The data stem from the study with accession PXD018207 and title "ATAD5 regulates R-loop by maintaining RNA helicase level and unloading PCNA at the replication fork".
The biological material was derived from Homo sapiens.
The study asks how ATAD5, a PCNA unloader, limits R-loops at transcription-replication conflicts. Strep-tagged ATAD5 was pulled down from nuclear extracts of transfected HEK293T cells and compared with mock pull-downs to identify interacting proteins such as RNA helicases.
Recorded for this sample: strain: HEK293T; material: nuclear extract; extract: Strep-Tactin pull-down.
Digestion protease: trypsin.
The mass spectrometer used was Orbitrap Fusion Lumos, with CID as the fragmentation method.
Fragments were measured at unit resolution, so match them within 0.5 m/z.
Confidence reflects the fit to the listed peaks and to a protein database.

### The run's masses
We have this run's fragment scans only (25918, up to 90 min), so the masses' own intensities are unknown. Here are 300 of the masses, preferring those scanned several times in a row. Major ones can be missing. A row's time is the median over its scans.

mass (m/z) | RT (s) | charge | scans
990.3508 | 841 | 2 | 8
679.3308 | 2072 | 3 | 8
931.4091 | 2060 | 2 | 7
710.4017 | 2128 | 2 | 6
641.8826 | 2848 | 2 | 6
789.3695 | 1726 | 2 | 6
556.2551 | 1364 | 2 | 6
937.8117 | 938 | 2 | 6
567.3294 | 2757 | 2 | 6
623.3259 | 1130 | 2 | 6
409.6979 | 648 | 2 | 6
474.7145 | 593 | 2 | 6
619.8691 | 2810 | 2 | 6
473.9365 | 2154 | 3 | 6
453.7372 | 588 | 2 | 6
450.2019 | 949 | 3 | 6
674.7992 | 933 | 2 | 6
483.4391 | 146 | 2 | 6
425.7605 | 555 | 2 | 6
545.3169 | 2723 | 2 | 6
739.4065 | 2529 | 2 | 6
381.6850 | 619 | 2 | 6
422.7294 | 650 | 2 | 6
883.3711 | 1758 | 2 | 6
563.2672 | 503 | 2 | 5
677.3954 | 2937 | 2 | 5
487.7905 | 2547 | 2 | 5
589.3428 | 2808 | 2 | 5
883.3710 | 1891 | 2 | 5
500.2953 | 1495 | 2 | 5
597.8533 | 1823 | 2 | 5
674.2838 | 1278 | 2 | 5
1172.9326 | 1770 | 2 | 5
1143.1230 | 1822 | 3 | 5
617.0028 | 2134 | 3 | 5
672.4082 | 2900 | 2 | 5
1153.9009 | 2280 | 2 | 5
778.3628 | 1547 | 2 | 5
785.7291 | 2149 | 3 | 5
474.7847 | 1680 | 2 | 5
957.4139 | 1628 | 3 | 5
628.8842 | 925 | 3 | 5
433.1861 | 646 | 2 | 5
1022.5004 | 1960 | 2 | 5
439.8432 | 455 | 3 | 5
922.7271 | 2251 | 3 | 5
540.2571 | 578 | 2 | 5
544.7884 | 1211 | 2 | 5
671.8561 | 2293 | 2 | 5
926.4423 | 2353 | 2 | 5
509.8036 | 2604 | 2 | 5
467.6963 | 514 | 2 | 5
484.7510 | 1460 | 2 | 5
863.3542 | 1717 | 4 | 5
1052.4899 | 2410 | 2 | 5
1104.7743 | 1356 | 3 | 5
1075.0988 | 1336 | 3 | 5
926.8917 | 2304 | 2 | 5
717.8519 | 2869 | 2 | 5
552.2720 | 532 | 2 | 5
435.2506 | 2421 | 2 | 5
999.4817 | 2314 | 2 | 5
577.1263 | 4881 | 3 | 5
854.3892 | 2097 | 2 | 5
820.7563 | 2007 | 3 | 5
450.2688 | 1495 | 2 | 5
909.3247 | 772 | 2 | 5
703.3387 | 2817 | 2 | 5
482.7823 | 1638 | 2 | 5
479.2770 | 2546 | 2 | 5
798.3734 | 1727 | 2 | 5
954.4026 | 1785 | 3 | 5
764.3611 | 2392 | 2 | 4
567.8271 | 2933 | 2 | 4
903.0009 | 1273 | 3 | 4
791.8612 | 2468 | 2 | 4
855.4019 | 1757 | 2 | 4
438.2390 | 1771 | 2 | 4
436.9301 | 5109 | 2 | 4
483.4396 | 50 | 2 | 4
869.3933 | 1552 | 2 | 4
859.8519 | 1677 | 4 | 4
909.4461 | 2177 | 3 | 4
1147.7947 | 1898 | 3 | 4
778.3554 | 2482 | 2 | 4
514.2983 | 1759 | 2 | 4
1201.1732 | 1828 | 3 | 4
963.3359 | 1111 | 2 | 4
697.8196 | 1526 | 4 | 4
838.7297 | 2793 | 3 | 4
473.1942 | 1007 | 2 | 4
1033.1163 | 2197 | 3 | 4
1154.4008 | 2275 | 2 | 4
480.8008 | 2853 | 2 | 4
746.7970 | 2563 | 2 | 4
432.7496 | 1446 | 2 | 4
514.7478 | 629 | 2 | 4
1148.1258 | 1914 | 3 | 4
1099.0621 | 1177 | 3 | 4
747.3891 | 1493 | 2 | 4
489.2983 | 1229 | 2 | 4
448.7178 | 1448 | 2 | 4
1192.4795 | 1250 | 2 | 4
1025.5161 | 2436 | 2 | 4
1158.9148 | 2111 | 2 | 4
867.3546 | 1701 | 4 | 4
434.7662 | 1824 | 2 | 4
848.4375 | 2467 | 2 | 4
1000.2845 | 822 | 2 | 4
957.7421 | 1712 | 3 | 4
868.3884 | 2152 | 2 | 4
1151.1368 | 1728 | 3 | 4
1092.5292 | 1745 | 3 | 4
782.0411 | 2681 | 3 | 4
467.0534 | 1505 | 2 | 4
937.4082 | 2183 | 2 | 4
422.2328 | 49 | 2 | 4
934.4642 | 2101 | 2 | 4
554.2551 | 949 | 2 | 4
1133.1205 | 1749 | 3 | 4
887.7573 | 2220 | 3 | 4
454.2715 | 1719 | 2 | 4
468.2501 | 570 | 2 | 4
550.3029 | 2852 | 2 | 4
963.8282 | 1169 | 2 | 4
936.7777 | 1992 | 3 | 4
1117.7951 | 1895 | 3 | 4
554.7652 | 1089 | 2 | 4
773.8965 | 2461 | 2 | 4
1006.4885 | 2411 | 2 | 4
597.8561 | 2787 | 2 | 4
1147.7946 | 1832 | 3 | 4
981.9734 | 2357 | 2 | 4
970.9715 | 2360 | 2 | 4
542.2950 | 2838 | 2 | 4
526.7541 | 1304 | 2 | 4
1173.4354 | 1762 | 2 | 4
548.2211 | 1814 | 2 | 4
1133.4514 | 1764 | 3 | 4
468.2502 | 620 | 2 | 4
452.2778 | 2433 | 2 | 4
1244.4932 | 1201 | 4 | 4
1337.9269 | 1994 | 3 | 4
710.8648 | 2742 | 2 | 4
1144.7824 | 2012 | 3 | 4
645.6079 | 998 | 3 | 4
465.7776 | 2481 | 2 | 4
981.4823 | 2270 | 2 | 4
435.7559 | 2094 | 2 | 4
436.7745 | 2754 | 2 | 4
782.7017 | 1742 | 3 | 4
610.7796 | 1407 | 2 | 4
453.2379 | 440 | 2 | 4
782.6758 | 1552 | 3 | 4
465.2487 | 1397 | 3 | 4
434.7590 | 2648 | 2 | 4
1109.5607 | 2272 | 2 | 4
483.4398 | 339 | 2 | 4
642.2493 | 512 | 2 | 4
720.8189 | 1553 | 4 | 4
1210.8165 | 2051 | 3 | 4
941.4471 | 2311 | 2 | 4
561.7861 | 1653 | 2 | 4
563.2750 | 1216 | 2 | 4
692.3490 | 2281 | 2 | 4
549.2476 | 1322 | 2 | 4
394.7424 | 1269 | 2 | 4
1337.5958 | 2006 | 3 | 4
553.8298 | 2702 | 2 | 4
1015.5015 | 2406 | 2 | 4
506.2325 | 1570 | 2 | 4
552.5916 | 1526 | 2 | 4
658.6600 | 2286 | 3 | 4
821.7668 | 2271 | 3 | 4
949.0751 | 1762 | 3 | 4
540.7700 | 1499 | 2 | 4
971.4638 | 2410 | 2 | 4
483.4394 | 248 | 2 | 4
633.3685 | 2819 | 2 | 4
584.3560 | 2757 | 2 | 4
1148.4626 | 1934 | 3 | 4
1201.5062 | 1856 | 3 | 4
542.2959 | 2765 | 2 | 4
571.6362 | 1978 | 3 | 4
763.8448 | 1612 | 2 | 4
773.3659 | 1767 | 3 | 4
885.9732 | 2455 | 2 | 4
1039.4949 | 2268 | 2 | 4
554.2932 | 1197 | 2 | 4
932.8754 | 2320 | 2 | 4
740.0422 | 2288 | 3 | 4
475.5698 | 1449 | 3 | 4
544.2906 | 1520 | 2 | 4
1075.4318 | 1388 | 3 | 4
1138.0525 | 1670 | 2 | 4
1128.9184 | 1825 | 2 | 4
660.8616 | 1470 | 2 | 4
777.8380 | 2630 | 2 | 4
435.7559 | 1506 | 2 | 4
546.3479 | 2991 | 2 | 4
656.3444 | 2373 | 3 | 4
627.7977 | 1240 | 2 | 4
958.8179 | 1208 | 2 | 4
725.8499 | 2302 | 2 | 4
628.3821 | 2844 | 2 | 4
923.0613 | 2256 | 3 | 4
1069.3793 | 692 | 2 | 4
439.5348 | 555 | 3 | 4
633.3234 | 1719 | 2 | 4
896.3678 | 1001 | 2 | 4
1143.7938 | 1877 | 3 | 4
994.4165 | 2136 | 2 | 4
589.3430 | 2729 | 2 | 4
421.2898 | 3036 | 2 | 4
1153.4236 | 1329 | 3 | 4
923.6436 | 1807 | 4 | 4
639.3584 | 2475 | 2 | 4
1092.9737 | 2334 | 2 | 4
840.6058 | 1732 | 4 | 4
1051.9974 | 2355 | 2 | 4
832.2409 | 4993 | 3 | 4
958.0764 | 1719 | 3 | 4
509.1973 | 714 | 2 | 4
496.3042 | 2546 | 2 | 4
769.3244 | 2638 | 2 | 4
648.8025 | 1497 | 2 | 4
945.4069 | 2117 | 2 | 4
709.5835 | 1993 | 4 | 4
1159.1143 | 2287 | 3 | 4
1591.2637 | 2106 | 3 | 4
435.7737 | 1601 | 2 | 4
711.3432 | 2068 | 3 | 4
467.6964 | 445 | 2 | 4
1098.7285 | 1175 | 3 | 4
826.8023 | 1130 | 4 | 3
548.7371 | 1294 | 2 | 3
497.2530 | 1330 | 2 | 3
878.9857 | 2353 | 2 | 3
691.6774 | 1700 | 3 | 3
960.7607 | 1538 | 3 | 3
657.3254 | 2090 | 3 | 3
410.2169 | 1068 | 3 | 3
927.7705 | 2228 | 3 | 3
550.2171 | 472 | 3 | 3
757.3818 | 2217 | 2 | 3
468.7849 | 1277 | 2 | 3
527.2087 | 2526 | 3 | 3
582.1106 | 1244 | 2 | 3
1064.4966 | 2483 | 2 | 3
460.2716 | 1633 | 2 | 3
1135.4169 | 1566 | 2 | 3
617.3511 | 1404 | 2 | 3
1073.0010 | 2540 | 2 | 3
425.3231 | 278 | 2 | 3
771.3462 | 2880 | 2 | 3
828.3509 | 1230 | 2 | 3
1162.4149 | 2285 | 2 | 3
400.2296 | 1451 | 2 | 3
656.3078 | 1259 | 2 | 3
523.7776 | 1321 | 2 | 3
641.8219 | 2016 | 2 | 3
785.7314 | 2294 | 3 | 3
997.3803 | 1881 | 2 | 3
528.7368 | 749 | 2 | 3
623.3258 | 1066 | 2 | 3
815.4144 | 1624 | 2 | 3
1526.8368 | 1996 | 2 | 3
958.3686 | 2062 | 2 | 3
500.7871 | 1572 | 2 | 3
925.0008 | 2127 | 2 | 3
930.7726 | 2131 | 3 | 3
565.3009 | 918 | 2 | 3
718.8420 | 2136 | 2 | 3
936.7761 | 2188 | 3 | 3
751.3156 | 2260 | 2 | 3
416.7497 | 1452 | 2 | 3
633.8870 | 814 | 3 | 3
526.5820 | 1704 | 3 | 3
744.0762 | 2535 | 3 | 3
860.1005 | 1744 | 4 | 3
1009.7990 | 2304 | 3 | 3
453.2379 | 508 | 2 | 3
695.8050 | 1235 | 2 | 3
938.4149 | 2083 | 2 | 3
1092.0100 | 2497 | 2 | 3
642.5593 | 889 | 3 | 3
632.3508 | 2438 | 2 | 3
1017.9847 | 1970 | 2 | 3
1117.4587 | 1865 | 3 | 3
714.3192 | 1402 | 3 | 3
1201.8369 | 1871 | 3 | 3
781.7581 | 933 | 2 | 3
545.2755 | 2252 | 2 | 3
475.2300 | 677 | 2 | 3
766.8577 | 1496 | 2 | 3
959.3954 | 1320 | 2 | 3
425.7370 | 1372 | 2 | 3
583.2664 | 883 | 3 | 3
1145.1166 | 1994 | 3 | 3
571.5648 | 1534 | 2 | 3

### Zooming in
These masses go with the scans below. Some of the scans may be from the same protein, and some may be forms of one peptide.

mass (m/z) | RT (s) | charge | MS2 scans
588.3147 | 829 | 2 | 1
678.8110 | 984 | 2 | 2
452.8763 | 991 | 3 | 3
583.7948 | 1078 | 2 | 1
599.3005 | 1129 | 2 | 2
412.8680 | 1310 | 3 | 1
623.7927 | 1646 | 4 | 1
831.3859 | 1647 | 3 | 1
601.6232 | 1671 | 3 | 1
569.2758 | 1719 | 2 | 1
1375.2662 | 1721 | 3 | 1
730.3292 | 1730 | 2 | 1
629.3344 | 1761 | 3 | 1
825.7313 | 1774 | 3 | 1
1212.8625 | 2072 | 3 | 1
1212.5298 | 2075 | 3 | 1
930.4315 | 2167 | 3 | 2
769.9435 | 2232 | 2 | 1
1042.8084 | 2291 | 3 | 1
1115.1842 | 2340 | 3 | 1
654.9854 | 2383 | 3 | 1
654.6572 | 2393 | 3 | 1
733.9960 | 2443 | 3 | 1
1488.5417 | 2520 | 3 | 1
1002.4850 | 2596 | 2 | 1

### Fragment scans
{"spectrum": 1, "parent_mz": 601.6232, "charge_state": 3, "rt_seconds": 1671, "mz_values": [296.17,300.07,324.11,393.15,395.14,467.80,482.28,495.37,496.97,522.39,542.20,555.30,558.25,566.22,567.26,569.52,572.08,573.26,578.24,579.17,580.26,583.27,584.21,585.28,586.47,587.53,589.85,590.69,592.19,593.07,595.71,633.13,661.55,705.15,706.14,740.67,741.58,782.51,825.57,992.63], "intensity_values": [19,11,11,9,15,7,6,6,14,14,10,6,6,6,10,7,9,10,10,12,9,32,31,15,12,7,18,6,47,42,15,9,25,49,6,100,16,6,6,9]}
Peaks accounted for:
ion	m/z
y6	782.51
y8 +PL	992.63
y8^2	496.97
y11^2 +GSQ	633.13
y12^2 +G	661.55
y13^2 +S	705.15
y14^2 +A	740.67
b2 +C[Carbamidomethyl]Y	324.11
b3 +A	395.14
b4 +S	482.28
b6-18	578.24
a2	296.17
Top hit: C[Carbamidomethyl]YASGGSQPLSYKWAK (confidence 0.90)
Source protein: V-set and immunoglobulin domain-containing protein 8 (VSIG8, P0DPA2)

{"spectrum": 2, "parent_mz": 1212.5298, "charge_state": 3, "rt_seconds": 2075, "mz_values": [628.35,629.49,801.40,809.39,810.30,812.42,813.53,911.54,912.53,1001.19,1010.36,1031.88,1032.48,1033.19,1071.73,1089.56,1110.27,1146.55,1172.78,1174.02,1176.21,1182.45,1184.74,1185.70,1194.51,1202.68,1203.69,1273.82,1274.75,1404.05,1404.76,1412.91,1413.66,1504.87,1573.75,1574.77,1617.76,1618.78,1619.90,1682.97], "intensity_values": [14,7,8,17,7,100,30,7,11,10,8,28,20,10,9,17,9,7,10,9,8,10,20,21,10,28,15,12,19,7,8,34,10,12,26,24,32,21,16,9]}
Peaks accounted for:
ion	m/z
y5	628.35
y7 +PS	812.42
y8 +V	911.54
y14	1617.76
y14^2	809.39
y18^2	1031.88
b7	801.40
b9 +C[Carbamidomethyl]K	1089.56
b10 +L	1202.68
b13 +PC[Carbamidomethyl]N	1573.75
b17^2	1010.36
b20^2 +PSC[Carbamidomethyl]	1182.45
b24^2	1412.91
b26^2 +PS	1504.87
b29^2 +PC[Carbamidomethyl]V	1682.97
b17-18^2	1001.19
y5+i	629.49
y7+i	813.53
b10+i	1203.69
b13+i	1574.77
y14+i	1618.78
Top hit: SLLENEDC[Carbamidomethyl]KLPC[Carbamidomethyl]NPC[Carbamidomethyl]STPSC[Carbamidomethyl]TTC[Carbamidomethyl]VPSPC[Carbamidomethyl]VPR (confidence 0.90)
Source protein: Keratin, type I cuticular Ha2 (KRT32, Q14532) (or a close relative), a common contaminant

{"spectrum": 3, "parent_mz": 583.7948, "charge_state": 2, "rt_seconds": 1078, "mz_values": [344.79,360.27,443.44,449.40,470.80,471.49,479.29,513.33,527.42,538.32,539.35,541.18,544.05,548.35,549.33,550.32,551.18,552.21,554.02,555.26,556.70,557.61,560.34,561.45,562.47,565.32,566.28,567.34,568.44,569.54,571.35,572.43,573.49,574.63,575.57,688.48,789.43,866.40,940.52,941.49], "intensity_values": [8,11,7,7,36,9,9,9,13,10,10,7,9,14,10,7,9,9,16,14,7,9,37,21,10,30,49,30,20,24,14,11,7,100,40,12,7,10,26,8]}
Peaks accounted for:
ion	m/z
y5	560.34
y6 +K	688.48
y6^2	344.79
y8 +C[Trioxidation]T	940.52
y8^2	470.80
y9^2 +L	527.42
b4	479.29
y3 or b3-18	360.27
precursor-18^2	574.63
y8+i	941.49
Top hit: ILC[Trioxidation]TKAENAR (confidence 0.90)
Source protein: Keratin, type I cuticular Ha2 (KRT32, Q14532) (or a close relative), a common contaminant

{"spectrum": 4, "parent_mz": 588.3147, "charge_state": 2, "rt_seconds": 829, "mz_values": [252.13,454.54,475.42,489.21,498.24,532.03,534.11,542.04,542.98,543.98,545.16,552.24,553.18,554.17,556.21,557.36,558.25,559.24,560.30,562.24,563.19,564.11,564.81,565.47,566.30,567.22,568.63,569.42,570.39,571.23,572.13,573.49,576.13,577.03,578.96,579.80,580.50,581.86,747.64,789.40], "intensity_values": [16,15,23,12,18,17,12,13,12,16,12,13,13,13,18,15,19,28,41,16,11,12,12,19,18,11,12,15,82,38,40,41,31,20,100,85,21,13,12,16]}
Relative to scan 3, the neutral mass is about 9.04 Da heavier. Recurring here: scan 3's y5. Shifted by that mass, divided by the ion's charge: that scan's y8^2 to 475.42, y9^2 to 532.03.
Peaks accounted for:
ion	m/z
y4	489.21
y5 +A	560.30
y7 +TK	789.40
y8^2 +C[Carbamidomethyl]	475.42
y9^2 +L	532.03
precursor-18^2	578.96
Top hit: ILC[Carbamidomethyl]TKAENAR (confidence 0.98)
Source protein: Keratin, type I cuticular Ha2 (KRT32, Q14532) (or a close relative), a common contaminant

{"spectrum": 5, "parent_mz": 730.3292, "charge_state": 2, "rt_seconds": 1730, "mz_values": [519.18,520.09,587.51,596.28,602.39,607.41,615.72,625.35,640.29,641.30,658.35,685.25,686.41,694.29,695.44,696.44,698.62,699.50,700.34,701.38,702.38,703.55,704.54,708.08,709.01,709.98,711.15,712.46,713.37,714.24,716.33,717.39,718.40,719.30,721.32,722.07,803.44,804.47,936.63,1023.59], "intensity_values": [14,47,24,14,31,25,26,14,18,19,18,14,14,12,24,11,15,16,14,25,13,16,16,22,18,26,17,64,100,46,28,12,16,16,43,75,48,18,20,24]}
Peaks accounted for:
ion	m/z
y5	607.41
y9	936.63
y10 +S	1023.59
y6-17	718.40
precursor-18^2	721.32
Top hit: [Acetyl]-C[Carbamidomethyl]YASGGSQPLSYK (confidence 0.35); alternatively another sequence or form (confidence 0.65)
Source protein: V-set and immunoglobulin domain-containing protein 8 (VSIG8, P0DPA2), if the peptide is right

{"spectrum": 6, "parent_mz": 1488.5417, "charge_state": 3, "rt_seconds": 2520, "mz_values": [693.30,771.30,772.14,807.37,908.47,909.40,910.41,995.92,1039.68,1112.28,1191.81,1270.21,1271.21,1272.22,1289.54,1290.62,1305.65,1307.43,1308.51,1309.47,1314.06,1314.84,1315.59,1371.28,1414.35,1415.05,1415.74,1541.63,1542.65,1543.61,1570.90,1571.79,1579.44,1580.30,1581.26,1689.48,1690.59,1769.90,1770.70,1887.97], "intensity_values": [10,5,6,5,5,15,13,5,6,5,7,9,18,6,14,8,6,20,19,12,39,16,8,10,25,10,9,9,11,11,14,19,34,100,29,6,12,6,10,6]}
Peaks accounted for:
ion	m/z
y6	807.37
y7 +T	908.47
y12	1541.63
y12^2	771.30
y21^2	1270.21
y27^2	1579.44
y29^2 +GY	1689.48
b5	693.30
b10	1307.43
b7-18	909.40
b10-18	1289.54
b10-18+i	1290.62
b10+i	1308.51
Top hit: [Acetyl]-TC[Carbamidomethyl]C[Carbamidomethyl]QTSFC[Carbamidomethyl]GYPSFSISGTC[Carbamidomethyl]GSSC[Carbamidomethyl]C[Carbamidomethyl]QPSC[Carbamidomethyl]C[Carbamidomethyl]ETSC[Carbamidomethyl]C[Carbamidomethyl]QPR (confidence 0.60); alternatively another sequence or form (confidence 0.40)
Source protein: Keratin-associated protein 1-5 (KRTAP1-5, Q9BYS1) (or a close relative), a common contaminant, if the peptide is right

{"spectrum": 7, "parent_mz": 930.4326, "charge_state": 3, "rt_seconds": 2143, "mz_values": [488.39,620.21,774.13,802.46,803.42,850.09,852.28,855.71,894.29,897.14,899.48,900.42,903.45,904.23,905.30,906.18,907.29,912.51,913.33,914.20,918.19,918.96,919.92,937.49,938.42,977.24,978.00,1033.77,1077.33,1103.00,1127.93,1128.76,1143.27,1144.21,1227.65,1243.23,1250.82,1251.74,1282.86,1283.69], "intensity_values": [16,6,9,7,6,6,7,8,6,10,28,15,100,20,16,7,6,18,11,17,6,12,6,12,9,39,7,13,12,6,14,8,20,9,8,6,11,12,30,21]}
Peaks accounted for:
ion	m/z
y4	488.39
y6 +C[Trioxidation]Y	802.46
y7 +P	899.48
y12^2	774.13
y13^2 +R	852.28
y15^2 +SY	977.24
y16^2 +I	1033.77
y17^2 +S	1077.33
y18^2 +T	1127.93
y20^2 +YM[Oxidation]	1282.86
y20^3	855.71
b20^2	1251.74
b5-17	620.21
y7+i	900.42
Top hit: QPYM[Oxidation]TSISYRPAC[Carbamidomethyl]YRPC[Trioxidation]YSILR (confidence 0.85); alternatively another sequence or form (confidence 0.15)
Source protein: Keratin-associated protein 16-1 (KRTAP16-1, A8MUX0) (or a close relative), a common contaminant

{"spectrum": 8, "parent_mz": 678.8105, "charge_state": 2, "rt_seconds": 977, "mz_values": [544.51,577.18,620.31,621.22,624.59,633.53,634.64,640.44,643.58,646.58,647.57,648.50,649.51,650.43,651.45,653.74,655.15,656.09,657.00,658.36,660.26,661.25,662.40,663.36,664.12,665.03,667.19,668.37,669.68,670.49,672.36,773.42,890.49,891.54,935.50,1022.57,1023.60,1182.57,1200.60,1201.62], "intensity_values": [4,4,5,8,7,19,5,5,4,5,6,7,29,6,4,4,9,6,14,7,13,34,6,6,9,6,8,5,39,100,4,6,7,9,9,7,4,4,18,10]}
Peaks accounted for:
ion	m/z
y5	672.36
y6 +T	773.42
y10	1200.60
b8	935.50
b9 +S	1022.57
precursor-18^2	669.68
b9+i	1023.60
y10+i	1201.62
Top hit: RPAC[Carbamidomethyl]VTSYSC[Carbamidomethyl]R (confidence 0.99)
Source protein: Keratin-associated protein 16-1 (KRTAP16-1, A8MUX0) (or a close relative), a common contaminant

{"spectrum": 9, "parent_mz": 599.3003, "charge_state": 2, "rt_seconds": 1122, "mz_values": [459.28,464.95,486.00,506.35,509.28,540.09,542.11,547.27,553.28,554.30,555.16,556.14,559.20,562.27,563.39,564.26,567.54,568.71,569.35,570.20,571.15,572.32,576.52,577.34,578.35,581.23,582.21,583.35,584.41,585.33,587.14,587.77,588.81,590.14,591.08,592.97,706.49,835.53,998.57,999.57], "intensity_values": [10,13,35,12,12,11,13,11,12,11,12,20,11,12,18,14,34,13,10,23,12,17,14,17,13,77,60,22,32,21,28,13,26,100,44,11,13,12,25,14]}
Peaks accounted for:
ion	m/z
y4	506.35
y6 +AE	706.49
y7 +E	835.53
y8 +Y	998.57
b5	563.39
precursor-18^2	590.14
y8+i	999.57
Top hit: AKYEAELAM[Oxidation]R (confidence 0.99)
Source protein: Keratin, type I cuticular Ha2 (KRT32, Q14532) (or a close relative), a common contaminant

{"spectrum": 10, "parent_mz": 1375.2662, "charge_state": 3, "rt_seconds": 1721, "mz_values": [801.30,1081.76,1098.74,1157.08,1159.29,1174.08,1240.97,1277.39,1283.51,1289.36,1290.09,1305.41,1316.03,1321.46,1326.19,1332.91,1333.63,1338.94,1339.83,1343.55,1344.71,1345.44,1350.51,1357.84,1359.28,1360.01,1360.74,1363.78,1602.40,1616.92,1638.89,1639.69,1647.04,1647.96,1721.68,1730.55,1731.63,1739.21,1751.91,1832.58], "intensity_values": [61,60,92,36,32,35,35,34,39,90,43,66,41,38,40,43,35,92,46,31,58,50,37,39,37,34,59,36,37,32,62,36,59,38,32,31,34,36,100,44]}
Peaks accounted for:
ion	m/z
y15	1616.92
y21^2	1159.29
y24^2 +TSC[Carbamidomethyl]	1332.91
y30^2	1647.04
y36^3 or b24-18^2	1321.46
Top hit: C[Carbamidomethyl]PSVC[Carbamidomethyl]PEPVSC[Carbamidomethyl]PSTSC[Carbamidomethyl]RPLSC[Carbamidomethyl]SPGSSASAIC[Carbamidomethyl]RPTC[Carbamidomethyl]PR with an M+2 precursor (confidence 0.60); alternatively another sequence or form (confidence 0.40)
Source protein: Keratin-associated protein 16-1 (KRTAP16-1, A8MUX0) (or a close relative), a common contaminant, if the peptide is right

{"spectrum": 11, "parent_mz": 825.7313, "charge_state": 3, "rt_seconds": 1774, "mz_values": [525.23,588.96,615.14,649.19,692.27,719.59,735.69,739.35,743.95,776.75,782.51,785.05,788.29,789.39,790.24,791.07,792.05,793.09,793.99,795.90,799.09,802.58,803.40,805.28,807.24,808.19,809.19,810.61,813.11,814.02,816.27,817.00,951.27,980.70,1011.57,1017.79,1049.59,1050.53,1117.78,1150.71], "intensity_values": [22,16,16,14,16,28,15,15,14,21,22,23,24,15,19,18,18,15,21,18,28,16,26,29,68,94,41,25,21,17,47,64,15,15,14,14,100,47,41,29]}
Peaks accounted for:
ion	m/z
y8	1049.59
y8^2	525.23
y9 +T	1150.71
y11^2 +TM	692.27
y17^2	1017.79
y19^2 +EA	1117.78
y20^3 +Q	788.29
b11-18^2	588.96
y8+i	1050.53
Top hit: IQEASHSQVLTMTPDYQSHFR (confidence 0.90)
Source protein: Keratin, type I cuticular Ha2 (KRT32, Q14532) (or a close relative), a common contaminant

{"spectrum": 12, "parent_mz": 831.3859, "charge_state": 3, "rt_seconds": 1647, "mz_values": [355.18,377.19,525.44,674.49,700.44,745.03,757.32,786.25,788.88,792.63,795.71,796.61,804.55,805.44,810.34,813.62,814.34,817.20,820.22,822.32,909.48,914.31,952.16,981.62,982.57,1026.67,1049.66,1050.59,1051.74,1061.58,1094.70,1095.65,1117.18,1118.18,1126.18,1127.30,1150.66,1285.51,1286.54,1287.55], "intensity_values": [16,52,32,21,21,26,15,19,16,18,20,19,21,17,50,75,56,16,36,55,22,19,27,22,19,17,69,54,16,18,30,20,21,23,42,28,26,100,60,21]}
Compared with scan 11, the neutral mass is about 16.96 Da heavier. The peaks in common include scan 11's y8, y8^2 and y9. Shifted by that mass, divided by the ion's charge: scan 11's y19^2 to 1126.18.
Peaks accounted for:
ion	m/z
y5	674.49
y8 +PDY	1049.66
y8^2	525.44
y9 +T	1150.66
y15^2	914.31
y18^2 +ASH	1061.58
y19^2 +E	1126.18
b7^2	377.19
b9 +Q[Deamidated]V	981.62
b10 +L	1094.70
y19-18^2	1117.18
y8+i	1050.59
b10+i	1095.65
Top hit: IQEASHSQ[Deamidated]VLTM[Oxidation]TPDYQSHFR (confidence 0.90)
Source protein: Keratin, type I cuticular Ha2 (KRT32, Q14532) (or a close relative), a common contaminant

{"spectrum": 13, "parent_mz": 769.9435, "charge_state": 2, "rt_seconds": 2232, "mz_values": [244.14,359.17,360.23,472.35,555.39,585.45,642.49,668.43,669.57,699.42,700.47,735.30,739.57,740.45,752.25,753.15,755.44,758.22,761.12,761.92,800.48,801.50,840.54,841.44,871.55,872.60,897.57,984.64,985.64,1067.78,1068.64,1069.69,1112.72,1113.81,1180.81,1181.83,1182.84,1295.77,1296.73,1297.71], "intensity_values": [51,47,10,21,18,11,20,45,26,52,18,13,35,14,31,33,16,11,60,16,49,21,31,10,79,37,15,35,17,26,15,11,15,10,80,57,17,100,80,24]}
Peaks accounted for:
ion	m/z
y2 +PK	244.14
y3 +D	359.17
y4 +I	472.35
y5 +I	585.45
y6 +G	642.49
y7 +G	699.42
y8 +T	800.48
y9 +A	871.55
y10 +I	984.64
y11 +Q	1112.72
b5	555.39
b6 +I	668.43
b7 +A	739.57
b8 +T	840.54
b9 +G	897.57
b11 +GI	1067.78
b12 +I	1180.81
b13 +D	1295.77
precursor-18^2	761.12
y3+i	360.23
b6+i	669.57
y7+i	700.47
b7+i	740.45
y8+i	801.50
b8+i	841.44
y9+i	872.60
y10+i	985.64
b11+i	1068.64
y11+i	1113.81
b12+i	1181.83
b13+i	1296.73
Top hit: LLEAQIATGGIIDPK (confidence 0.99)
Source protein: Desmoplakin (DSP, P15924)

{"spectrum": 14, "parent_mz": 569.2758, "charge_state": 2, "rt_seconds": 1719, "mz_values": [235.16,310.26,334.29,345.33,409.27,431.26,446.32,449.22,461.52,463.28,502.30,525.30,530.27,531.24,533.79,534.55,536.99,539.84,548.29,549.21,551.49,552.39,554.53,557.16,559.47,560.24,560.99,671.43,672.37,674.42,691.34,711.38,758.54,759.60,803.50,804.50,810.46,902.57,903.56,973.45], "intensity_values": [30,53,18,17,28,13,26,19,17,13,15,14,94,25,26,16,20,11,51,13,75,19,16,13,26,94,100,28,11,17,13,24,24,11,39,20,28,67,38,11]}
Peaks accounted for:
ion	m/z
y3 +GLR	345.33
y4 +T	446.32
y5 +I	559.47
y6 +D	674.42
y7 +E	803.50
y8 +V	902.57
y9^2 +M[Oxidation]	525.30
b2 +SM[Oxidation]	235.16
b3 +V	334.29
b4 +E	463.28
b6 +DI	691.34
y7+i	804.50
y8+i	903.56
Top hit: SM[Oxidation]VEDITGLR with an M+1 precursor (confidence 0.90)
Source protein: Desmoplakin (DSP, P15924)

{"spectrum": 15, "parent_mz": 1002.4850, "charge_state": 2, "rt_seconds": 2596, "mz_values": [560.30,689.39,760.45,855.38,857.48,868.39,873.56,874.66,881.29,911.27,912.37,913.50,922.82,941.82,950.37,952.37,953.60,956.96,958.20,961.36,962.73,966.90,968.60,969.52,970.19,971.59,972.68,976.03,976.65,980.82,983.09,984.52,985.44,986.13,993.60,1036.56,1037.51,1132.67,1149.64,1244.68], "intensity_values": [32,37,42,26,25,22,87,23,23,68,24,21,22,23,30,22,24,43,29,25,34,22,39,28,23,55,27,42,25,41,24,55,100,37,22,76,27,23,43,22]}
Peaks accounted for:
ion	m/z
y5	560.30
y6 +E	689.39
y7 +A	760.45
y8 +L	873.56
y9 +Y	1036.56
y10 +L	1149.64
b8	855.38
b9 +L	968.60
b11 +YL	1244.68
y10-17	1132.67
precursor-18^2	993.60
y8+i	874.66
b9+i	969.52
y9+i	1037.51
Top hit: [Acetyl]-INGDGQEVLYLAEGDNVR (confidence 0.35); alternatively another sequence or form (confidence 0.65)
Source protein: V-set and immunoglobulin domain-containing protein 8 (VSIG8, P0DPA2), if the peptide is right

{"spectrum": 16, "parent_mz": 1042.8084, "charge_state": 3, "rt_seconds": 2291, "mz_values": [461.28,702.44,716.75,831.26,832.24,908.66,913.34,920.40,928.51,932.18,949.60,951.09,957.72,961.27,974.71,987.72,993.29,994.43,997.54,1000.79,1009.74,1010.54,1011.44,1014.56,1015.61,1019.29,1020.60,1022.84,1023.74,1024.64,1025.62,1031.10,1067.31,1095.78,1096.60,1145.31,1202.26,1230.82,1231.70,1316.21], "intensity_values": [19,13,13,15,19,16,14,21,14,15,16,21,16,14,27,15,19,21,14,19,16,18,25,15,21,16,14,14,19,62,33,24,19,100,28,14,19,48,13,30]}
Peaks accounted for:
ion	m/z
y4	461.28
y7 +AVA	702.44
y18^2	974.71
y21^2 +GGA	1067.31
y22^2 +G	1095.78
y23^2 +V	1145.31
y25^2 +GG	1202.26
y26^2 +G	1230.82
y28^2 +GN	1316.21
b12	994.43
y9-18	928.51
b11-17	920.40
Top hit: GAFGYGNGGGVGGGAC[Carbamidomethyl]GDLASEIREDAVAPGC[Carbamidomethyl]K (confidence 0.90)
Source protein: V-set and immunoglobulin domain-containing protein 8 (VSIG8, P0DPA2)

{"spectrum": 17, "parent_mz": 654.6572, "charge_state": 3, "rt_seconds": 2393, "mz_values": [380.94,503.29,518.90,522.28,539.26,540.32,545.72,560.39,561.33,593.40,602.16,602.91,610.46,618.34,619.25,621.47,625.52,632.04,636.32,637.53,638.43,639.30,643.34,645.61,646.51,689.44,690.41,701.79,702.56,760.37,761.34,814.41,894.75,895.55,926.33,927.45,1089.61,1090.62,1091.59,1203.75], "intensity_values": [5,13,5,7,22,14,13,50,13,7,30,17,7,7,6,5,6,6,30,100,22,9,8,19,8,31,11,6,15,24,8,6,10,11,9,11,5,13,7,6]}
Peaks accounted for:
ion	m/z
y4	503.29
y5 +G	560.39
y7 +AE	760.37
y7^2	380.94
y9^2 +YL	518.90
b9	926.33
b10 +Y	1089.61
b10^2	545.72
b11^2 +L	602.16
b12^2 +A	637.53
b13^2 +E	701.79
b17^2	894.75
y6 or y12^2	689.44
y5+i	561.33
y7+i	761.34
Top hit: INGDGQEVLYLAEGDNVR (confidence 0.90)
Source protein: V-set and immunoglobulin domain-containing protein 8 (VSIG8, P0DPA2)

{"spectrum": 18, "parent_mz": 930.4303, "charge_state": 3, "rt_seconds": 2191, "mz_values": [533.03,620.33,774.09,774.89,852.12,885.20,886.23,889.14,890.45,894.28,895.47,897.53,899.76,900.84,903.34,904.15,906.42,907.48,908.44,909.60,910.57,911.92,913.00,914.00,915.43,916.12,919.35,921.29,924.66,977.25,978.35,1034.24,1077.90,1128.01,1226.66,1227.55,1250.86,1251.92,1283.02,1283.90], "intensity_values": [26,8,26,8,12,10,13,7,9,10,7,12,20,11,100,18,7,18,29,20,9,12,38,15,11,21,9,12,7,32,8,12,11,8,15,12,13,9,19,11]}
Peaks accounted for:
ion	m/z
y7	908.44
y8^2 +R	533.03
y12^2	774.09
y13^2 +R	852.12
y15^2 +SY	977.25
y18^2 +TSI	1128.01
y20^2 +YM[Oxidation]	1283.02
y7-18	890.45
b5-17	620.33
b8-18	906.42
b8-17	907.48
y7+i	909.60
Top hit: QPYM[Oxidation]TSISYRPAC[Trioxidation]YRPC[Carbamidomethyl]YSILR (confidence 0.35); alternatively another sequence or form (confidence 0.65)
Source protein: Keratin-associated protein 16-1 (KRTAP16-1, A8MUX0) (or a close relative), a common contaminant, if the peptide is right

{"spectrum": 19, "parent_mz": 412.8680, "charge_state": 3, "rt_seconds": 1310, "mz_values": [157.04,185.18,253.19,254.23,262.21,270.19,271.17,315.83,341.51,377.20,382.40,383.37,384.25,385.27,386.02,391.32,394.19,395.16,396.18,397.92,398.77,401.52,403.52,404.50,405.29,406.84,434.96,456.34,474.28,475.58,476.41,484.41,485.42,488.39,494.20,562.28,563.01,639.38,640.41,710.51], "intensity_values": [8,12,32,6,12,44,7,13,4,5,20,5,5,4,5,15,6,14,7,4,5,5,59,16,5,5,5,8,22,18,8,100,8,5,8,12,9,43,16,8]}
Peaks accounted for:
ion	m/z
y2 +SR	262.21
y3 +D	377.20
y4 +P	474.28
y5^2 +R	315.83
y6^2 +C[Trioxidation]	391.32
y7^2 +W	484.41
y8^2 +R	562.28
b2 +IR	270.19
b3 +W	456.34
b7^2	488.39
b2-17	253.19
b5^2 or y6-18^2	382.40
Top hit: IRWC[Trioxidation]RPDSR (confidence 0.90)
Source protein: Keratin-associated protein 1-5 (KRTAP1-5, Q9BYS1) (or a close relative), a common contaminant

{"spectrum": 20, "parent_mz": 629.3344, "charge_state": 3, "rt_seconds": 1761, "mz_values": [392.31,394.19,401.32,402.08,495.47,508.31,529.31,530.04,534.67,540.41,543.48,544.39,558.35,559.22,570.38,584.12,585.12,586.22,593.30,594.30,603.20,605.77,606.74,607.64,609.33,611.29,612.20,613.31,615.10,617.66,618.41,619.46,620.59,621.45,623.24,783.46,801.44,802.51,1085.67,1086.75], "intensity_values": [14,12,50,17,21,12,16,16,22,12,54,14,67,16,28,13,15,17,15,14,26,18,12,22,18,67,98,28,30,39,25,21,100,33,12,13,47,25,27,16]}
Peaks accounted for: none
Top hit: no confident match

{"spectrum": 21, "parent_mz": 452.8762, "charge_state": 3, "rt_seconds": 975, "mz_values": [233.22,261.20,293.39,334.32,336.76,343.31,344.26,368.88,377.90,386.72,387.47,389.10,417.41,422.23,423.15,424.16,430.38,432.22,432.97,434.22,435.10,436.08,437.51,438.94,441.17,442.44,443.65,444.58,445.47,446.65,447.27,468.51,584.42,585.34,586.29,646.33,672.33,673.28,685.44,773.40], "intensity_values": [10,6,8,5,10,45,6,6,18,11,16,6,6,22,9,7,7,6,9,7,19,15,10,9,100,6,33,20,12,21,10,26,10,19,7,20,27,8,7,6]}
Peaks accounted for:
ion	m/z
y3 +SC[Carbamidomethyl]R	422.23
y4 +Y	585.34
y5 +S	672.33
y5^2	336.76
y6 +T	773.40
y6^2	387.47
b5	584.42
b6 +T	685.44
b6^2	343.31
b7^2 +S	386.72
b8^2 +Y	468.51
b6-18^2	334.32
b7-18^2	377.90
precursor-18^3	447.27
y4+i	586.29
y5+i	673.28
Top hit: RPAC[Carbamidomethyl]VTSYSC[Carbamidomethyl]R (confidence 0.70); alternatively another sequence or form (confidence 0.30)
Source protein: Keratin-associated protein 16-1 (KRTAP16-1, A8MUX0) (or a close relative), a common contaminant, if the peptide is right

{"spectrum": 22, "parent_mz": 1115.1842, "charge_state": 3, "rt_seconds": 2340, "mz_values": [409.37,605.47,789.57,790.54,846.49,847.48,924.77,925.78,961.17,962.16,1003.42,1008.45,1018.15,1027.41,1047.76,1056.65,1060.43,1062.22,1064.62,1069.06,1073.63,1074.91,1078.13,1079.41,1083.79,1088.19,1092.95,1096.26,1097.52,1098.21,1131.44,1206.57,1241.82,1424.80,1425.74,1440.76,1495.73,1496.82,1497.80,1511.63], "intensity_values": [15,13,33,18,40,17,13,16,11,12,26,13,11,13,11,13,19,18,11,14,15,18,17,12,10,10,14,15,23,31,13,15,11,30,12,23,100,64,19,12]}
Peaks accounted for:
ion	m/z
y3 +YVK	409.37
y5 +PV	605.47
y7 +PS	789.57
y8 +G	846.49
y11 +C[Carbamidomethyl]EA	1206.57
b14	1424.80
b15 +A	1495.73
y7+i	790.54
y8+i	847.48
b14+i	1425.74
b15+i	1496.82
Top hit: YAPPPC[Carbamidomethyl]GGPEDVALAPC[Carbamidomethyl]TAAAAC[Carbamidomethyl]EAGPSPVYVK (confidence 0.60); alternatively another sequence or form (confidence 0.40)
Source protein: V-set and immunoglobulin domain-containing protein 8 (VSIG8, P0DPA2) (or a close relative), if the peptide is right

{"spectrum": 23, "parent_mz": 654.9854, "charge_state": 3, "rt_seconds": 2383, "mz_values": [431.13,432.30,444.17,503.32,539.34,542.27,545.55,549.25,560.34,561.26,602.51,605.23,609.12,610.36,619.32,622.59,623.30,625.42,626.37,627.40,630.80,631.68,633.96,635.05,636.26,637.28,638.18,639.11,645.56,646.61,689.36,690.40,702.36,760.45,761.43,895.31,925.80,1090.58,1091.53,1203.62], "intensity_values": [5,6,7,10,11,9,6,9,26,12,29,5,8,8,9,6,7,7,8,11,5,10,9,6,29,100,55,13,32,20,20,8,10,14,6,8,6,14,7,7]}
Relative to scan 17, this peptide measures about 0.98 Da heavier. Shared peaks include scan 17's b11^2, y4, y5 and y7.
Peaks accounted for:
ion	m/z
y4	503.32
y5 +G	560.34
y6 +E	689.36
y7 +A	760.45
y17^2	925.80
b10	1090.58
b11 +L	1203.62
b11^2	602.51
b13^2 +AE	702.36
y5-18	542.27
y5+i	561.26
y6+i	690.40
y7+i	761.43
b10+i	1091.53
Top hit: IN[Deamidated]GDGQEVLYLAEGDNVR (confidence 0.75); alternatively INGDGQ[Deamidated]EVLYLAEGDNVR (confidence 0.10); alternatively another sequence or form (confidence 0.15)
Localization is not certain.
Source protein: V-set and immunoglobulin domain-containing protein 8 (VSIG8, P0DPA2)

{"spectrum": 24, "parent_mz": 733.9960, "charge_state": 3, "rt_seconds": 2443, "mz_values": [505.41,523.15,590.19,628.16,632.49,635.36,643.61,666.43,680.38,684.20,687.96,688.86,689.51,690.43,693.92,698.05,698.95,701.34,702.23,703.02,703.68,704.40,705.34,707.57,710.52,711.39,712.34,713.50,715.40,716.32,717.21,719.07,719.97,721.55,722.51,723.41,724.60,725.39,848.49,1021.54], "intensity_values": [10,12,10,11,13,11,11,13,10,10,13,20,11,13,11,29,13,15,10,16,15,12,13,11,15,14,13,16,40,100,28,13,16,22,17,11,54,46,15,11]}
Peaks accounted for:
ion	m/z
y4	505.41
y6 +LA	689.51
y9 +C[Carbamidomethyl]GD	1021.54
y13^2	632.49
y15^2 +GV	710.52
b8	724.60
b15^2	590.19
b20^2	848.49
Top hit: GAFGYGNGGGVGGGAC[Carbamidomethyl]GDLASEIR[Deamidated] (confidence 0.30); alternatively GAFGYGN[Deamidated]GGGVGGGAC[Carbamidomethyl]GDLASEIR (confidence 0.05); alternatively another sequence or form (confidence 0.65)
Localization is not certain.
Source protein: V-set and immunoglobulin domain-containing protein 8 (VSIG8, P0DPA2), if the peptide is right

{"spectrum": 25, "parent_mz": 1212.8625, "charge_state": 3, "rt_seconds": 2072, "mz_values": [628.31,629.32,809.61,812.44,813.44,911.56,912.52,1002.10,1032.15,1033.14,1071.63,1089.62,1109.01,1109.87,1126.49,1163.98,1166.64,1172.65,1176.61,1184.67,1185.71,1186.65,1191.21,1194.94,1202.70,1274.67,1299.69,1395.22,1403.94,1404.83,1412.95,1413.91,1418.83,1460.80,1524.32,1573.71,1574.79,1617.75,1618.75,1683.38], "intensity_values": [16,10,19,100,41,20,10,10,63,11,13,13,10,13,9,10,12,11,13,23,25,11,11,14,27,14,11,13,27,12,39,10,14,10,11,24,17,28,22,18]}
Peaks accounted for:
ion	m/z
y5	628.31
y7 +PS	812.44
y8 +V	911.56
y9 +C[Carbamidomethyl]	1071.63
y10 +T	1172.65
y14	1617.75
y14^2	809.61
y18^2	1032.15
y24^2	1418.83
b10	1202.70
b11 +P	1299.69
b24^2	1412.95
b29^2	1683.38
b10-18	1184.67
b10-17	1185.71
b9 or y19^2	1089.62
y22^2 or b22-18^2	1274.67
y7+i	813.44
y8+i	912.52
b10-17+i	1186.65
y14+i	1618.75
Top hit: SLLENEDC[Carbamidomethyl]KLPC[Carbamidomethyl]N[Deamidated]PC[Carbamidomethyl]STPSC[Carbamidomethyl]TTC[Carbamidomethyl]VPSPC[Carbamidomethyl]VPR (confidence 0.25); alternatively SLLENEDC[Carbamidomethyl]KLPC[Carbamidomethyl]NPC[Carbamidomethyl]STPSC[Carbamidomethyl]TTC[Carbamidomethyl]VPSPC[Carbamidomethyl]VPR with an M+1 precursor (confidence 0.10); alternatively another sequence or form (confidence 0.65)
Source protein: Keratin, type I cuticular Ha2 (KRT32, Q14532) (or a close relative), a common contaminant, if the peptide is right

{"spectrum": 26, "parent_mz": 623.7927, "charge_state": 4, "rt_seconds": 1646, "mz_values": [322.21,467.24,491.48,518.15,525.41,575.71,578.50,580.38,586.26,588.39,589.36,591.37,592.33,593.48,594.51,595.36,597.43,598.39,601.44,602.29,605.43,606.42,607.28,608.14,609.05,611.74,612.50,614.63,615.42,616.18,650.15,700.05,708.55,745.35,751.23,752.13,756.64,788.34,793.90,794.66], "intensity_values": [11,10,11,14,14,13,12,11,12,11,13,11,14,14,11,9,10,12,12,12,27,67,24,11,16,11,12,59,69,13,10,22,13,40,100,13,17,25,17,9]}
Peaks accounted for:
ion	m/z
y2 +FR	322.21
y8^2	525.41
y11^2 +TM[Oxidation]T	700.05
y12^2 +L	756.64
b9^2	491.48
b11^2 +LT	598.39
Top hit: IQ[Deamidated]EASHSQVLTM[Oxidation]TPDYQSHFR (confidence 0.30); alternatively IQEASHSQ[Deamidated]VLTM[Oxidation]TPDYQSHFR (confidence 0.20); alternatively another sequence or form (confidence 0.50)
Localization is not certain.
Source protein: Keratin, type I cuticular Ha2 (KRT32, Q14532) (or a close relative), a common contaminant, if the peptide is right

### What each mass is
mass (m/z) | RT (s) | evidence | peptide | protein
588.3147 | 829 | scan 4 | ILC[Carbamidomethyl]TKAENAR | KRT32 (or a close relative), a contaminant
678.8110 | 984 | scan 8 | RPAC[Carbamidomethyl]VTSYSC[Carbamidomethyl]R | KRTAP16-1 (or a close relative), a contaminant
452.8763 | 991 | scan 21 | RPAC[Carbamidomethyl]VTSYSC[Carbamidomethyl]R (uncertain) | KRTAP16-1 (or a close relative), a contaminant, if the peptide is right
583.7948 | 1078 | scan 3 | ILC[Trioxidation]TKAENAR | KRT32 (or a close relative), a contaminant
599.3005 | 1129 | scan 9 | AKYEAELAM[Oxidation]R | KRT32 (or a close relative), a contaminant
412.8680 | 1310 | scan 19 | IRWC[Trioxidation]RPDSR | KRTAP1-5 (or a close relative), a contaminant
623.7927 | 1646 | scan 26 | IQ[Deamidated]EASHSQVLTM[Oxidation]TPDYQSHFR (only a guess) | KRT32 (or a close relative), a contaminant, if the peptide is right
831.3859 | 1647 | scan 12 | IQEASHSQ[Deamidated]VLTM[Oxidation]TPDYQSHFR | KRT32 (or a close relative), a contaminant
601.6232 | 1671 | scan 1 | C[Carbamidomethyl]YASGGSQPLSYKWAK | VSIG8
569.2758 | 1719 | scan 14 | SM[Oxidation]VEDITGLR with an M+1 precursor | DSP
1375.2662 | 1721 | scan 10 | C[Carbamidomethyl]PSVC[Carbamidomethyl]PEPVSC[Carbamidomethyl]PSTSC[Carbamidomethyl]RPLSC[Carbamidomethyl]SPGSSASAIC[Carbamidomethyl]RPTC[Carbamidomethyl]PR with an M+2 precursor (uncertain) | KRTAP16-1 (or a close relative), a contaminant, if the peptide is right
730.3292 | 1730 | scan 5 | [Acetyl]-C[Carbamidomethyl]YASGGSQPLSYK (only a guess) | VSIG8, if the peptide is right
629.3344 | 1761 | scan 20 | no label | -
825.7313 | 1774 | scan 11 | IQEASHSQVLTMTPDYQSHFR | KRT32 (or a close relative), a contaminant
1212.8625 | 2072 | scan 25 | SLLENEDC[Carbamidomethyl]KLPC[Carbamidomethyl]N[Deamidated]PC[Carbamidomethyl]STPSC[Carbamidomethyl]TTC[Carbamidomethyl]VPSPC[Carbamidomethyl]VPR (only a guess) | KRT32 (or a close relative), a contaminant, if the peptide is right
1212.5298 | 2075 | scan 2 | SLLENEDC[Carbamidomethyl]KLPC[Carbamidomethyl]NPC[Carbamidomethyl]STPSC[Carbamidomethyl]TTC[Carbamidomethyl]VPSPC[Carbamidomethyl]VPR | KRT32 (or a close relative), a contaminant
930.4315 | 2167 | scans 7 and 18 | QPYM[Oxidation]TSISYRPAC[Carbamidomethyl]YRPC[Trioxidation]YSILR | KRTAP16-1 (or a close relative), a contaminant
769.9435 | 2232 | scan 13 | LLEAQIATGGIIDPK | DSP
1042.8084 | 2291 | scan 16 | GAFGYGNGGGVGGGAC[Carbamidomethyl]GDLASEIREDAVAPGC[Carbamidomethyl]K | VSIG8
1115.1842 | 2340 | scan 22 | YAPPPC[Carbamidomethyl]GGPEDVALAPC[Carbamidomethyl]TAAAAC[Carbamidomethyl]EAGPSPVYVK (uncertain) | VSIG8 (or a close relative), if the peptide is right
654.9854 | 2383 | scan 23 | IN[Deamidated]GDGQEVLYLAEGDNVR (site uncertain) | VSIG8
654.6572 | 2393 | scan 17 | INGDGQEVLYLAEGDNVR | VSIG8
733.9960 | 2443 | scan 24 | GAFGYGNGGGVGGGAC[Carbamidomethyl]GDLASEIR[Deamidated] (only a guess) | VSIG8, if the peptide is right
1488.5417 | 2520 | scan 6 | [Acetyl]-TC[Carbamidomethyl]C[Carbamidomethyl]QTSFC[Carbamidomethyl]GYPSFSISGTC[Carbamidomethyl]GSSC[Carbamidomethyl]C[Carbamidomethyl]QPSC[Carbamidomethyl]C[Carbamidomethyl]ETSC[Carbamidomethyl]C[Carbamidomethyl]QPR (uncertain) | KRTAP1-5 (or a close relative), a contaminant, if the peptide is right
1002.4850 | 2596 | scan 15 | [Acetyl]-INGDGQEVLYLAEGDNVR (only a guess) | VSIG8, if the peptide is right

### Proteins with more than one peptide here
- Scans 1, 16, 17 and 23: 3 peptides of V-set and immunoglobulin domain-containing protein 8 (VSIG8, P0DPA2). These scans cover residues 24-41, 167-182 and 301-333 of its 414 residues. Scans 5, 15, 22 and 24 may belong here too.
- Scans 2, 3, 4, 9, 11 and 12: 4 peptides of Keratin, type I cuticular Ha2 (KRT32, Q14532), a common contaminant. These scans cover residues 128-148, 157-166, 183-192 and 398-428 of its 448 residues. Scans 25 and 26 may belong here too.
- Scans 7 and 8: 2 peptides of Keratin-associated protein 16-1 (KRTAP16-1, A8MUX0), a common contaminant. These scans cover residues 413-445 of its 517 residues. Scans 10, 18 and 21 may belong here too.
- Scans 13 and 14: 2 peptides of Desmoplakin (DSP, P15924). These scans cover residues 2367-2381 and 2792-2801 of its 2871 residues.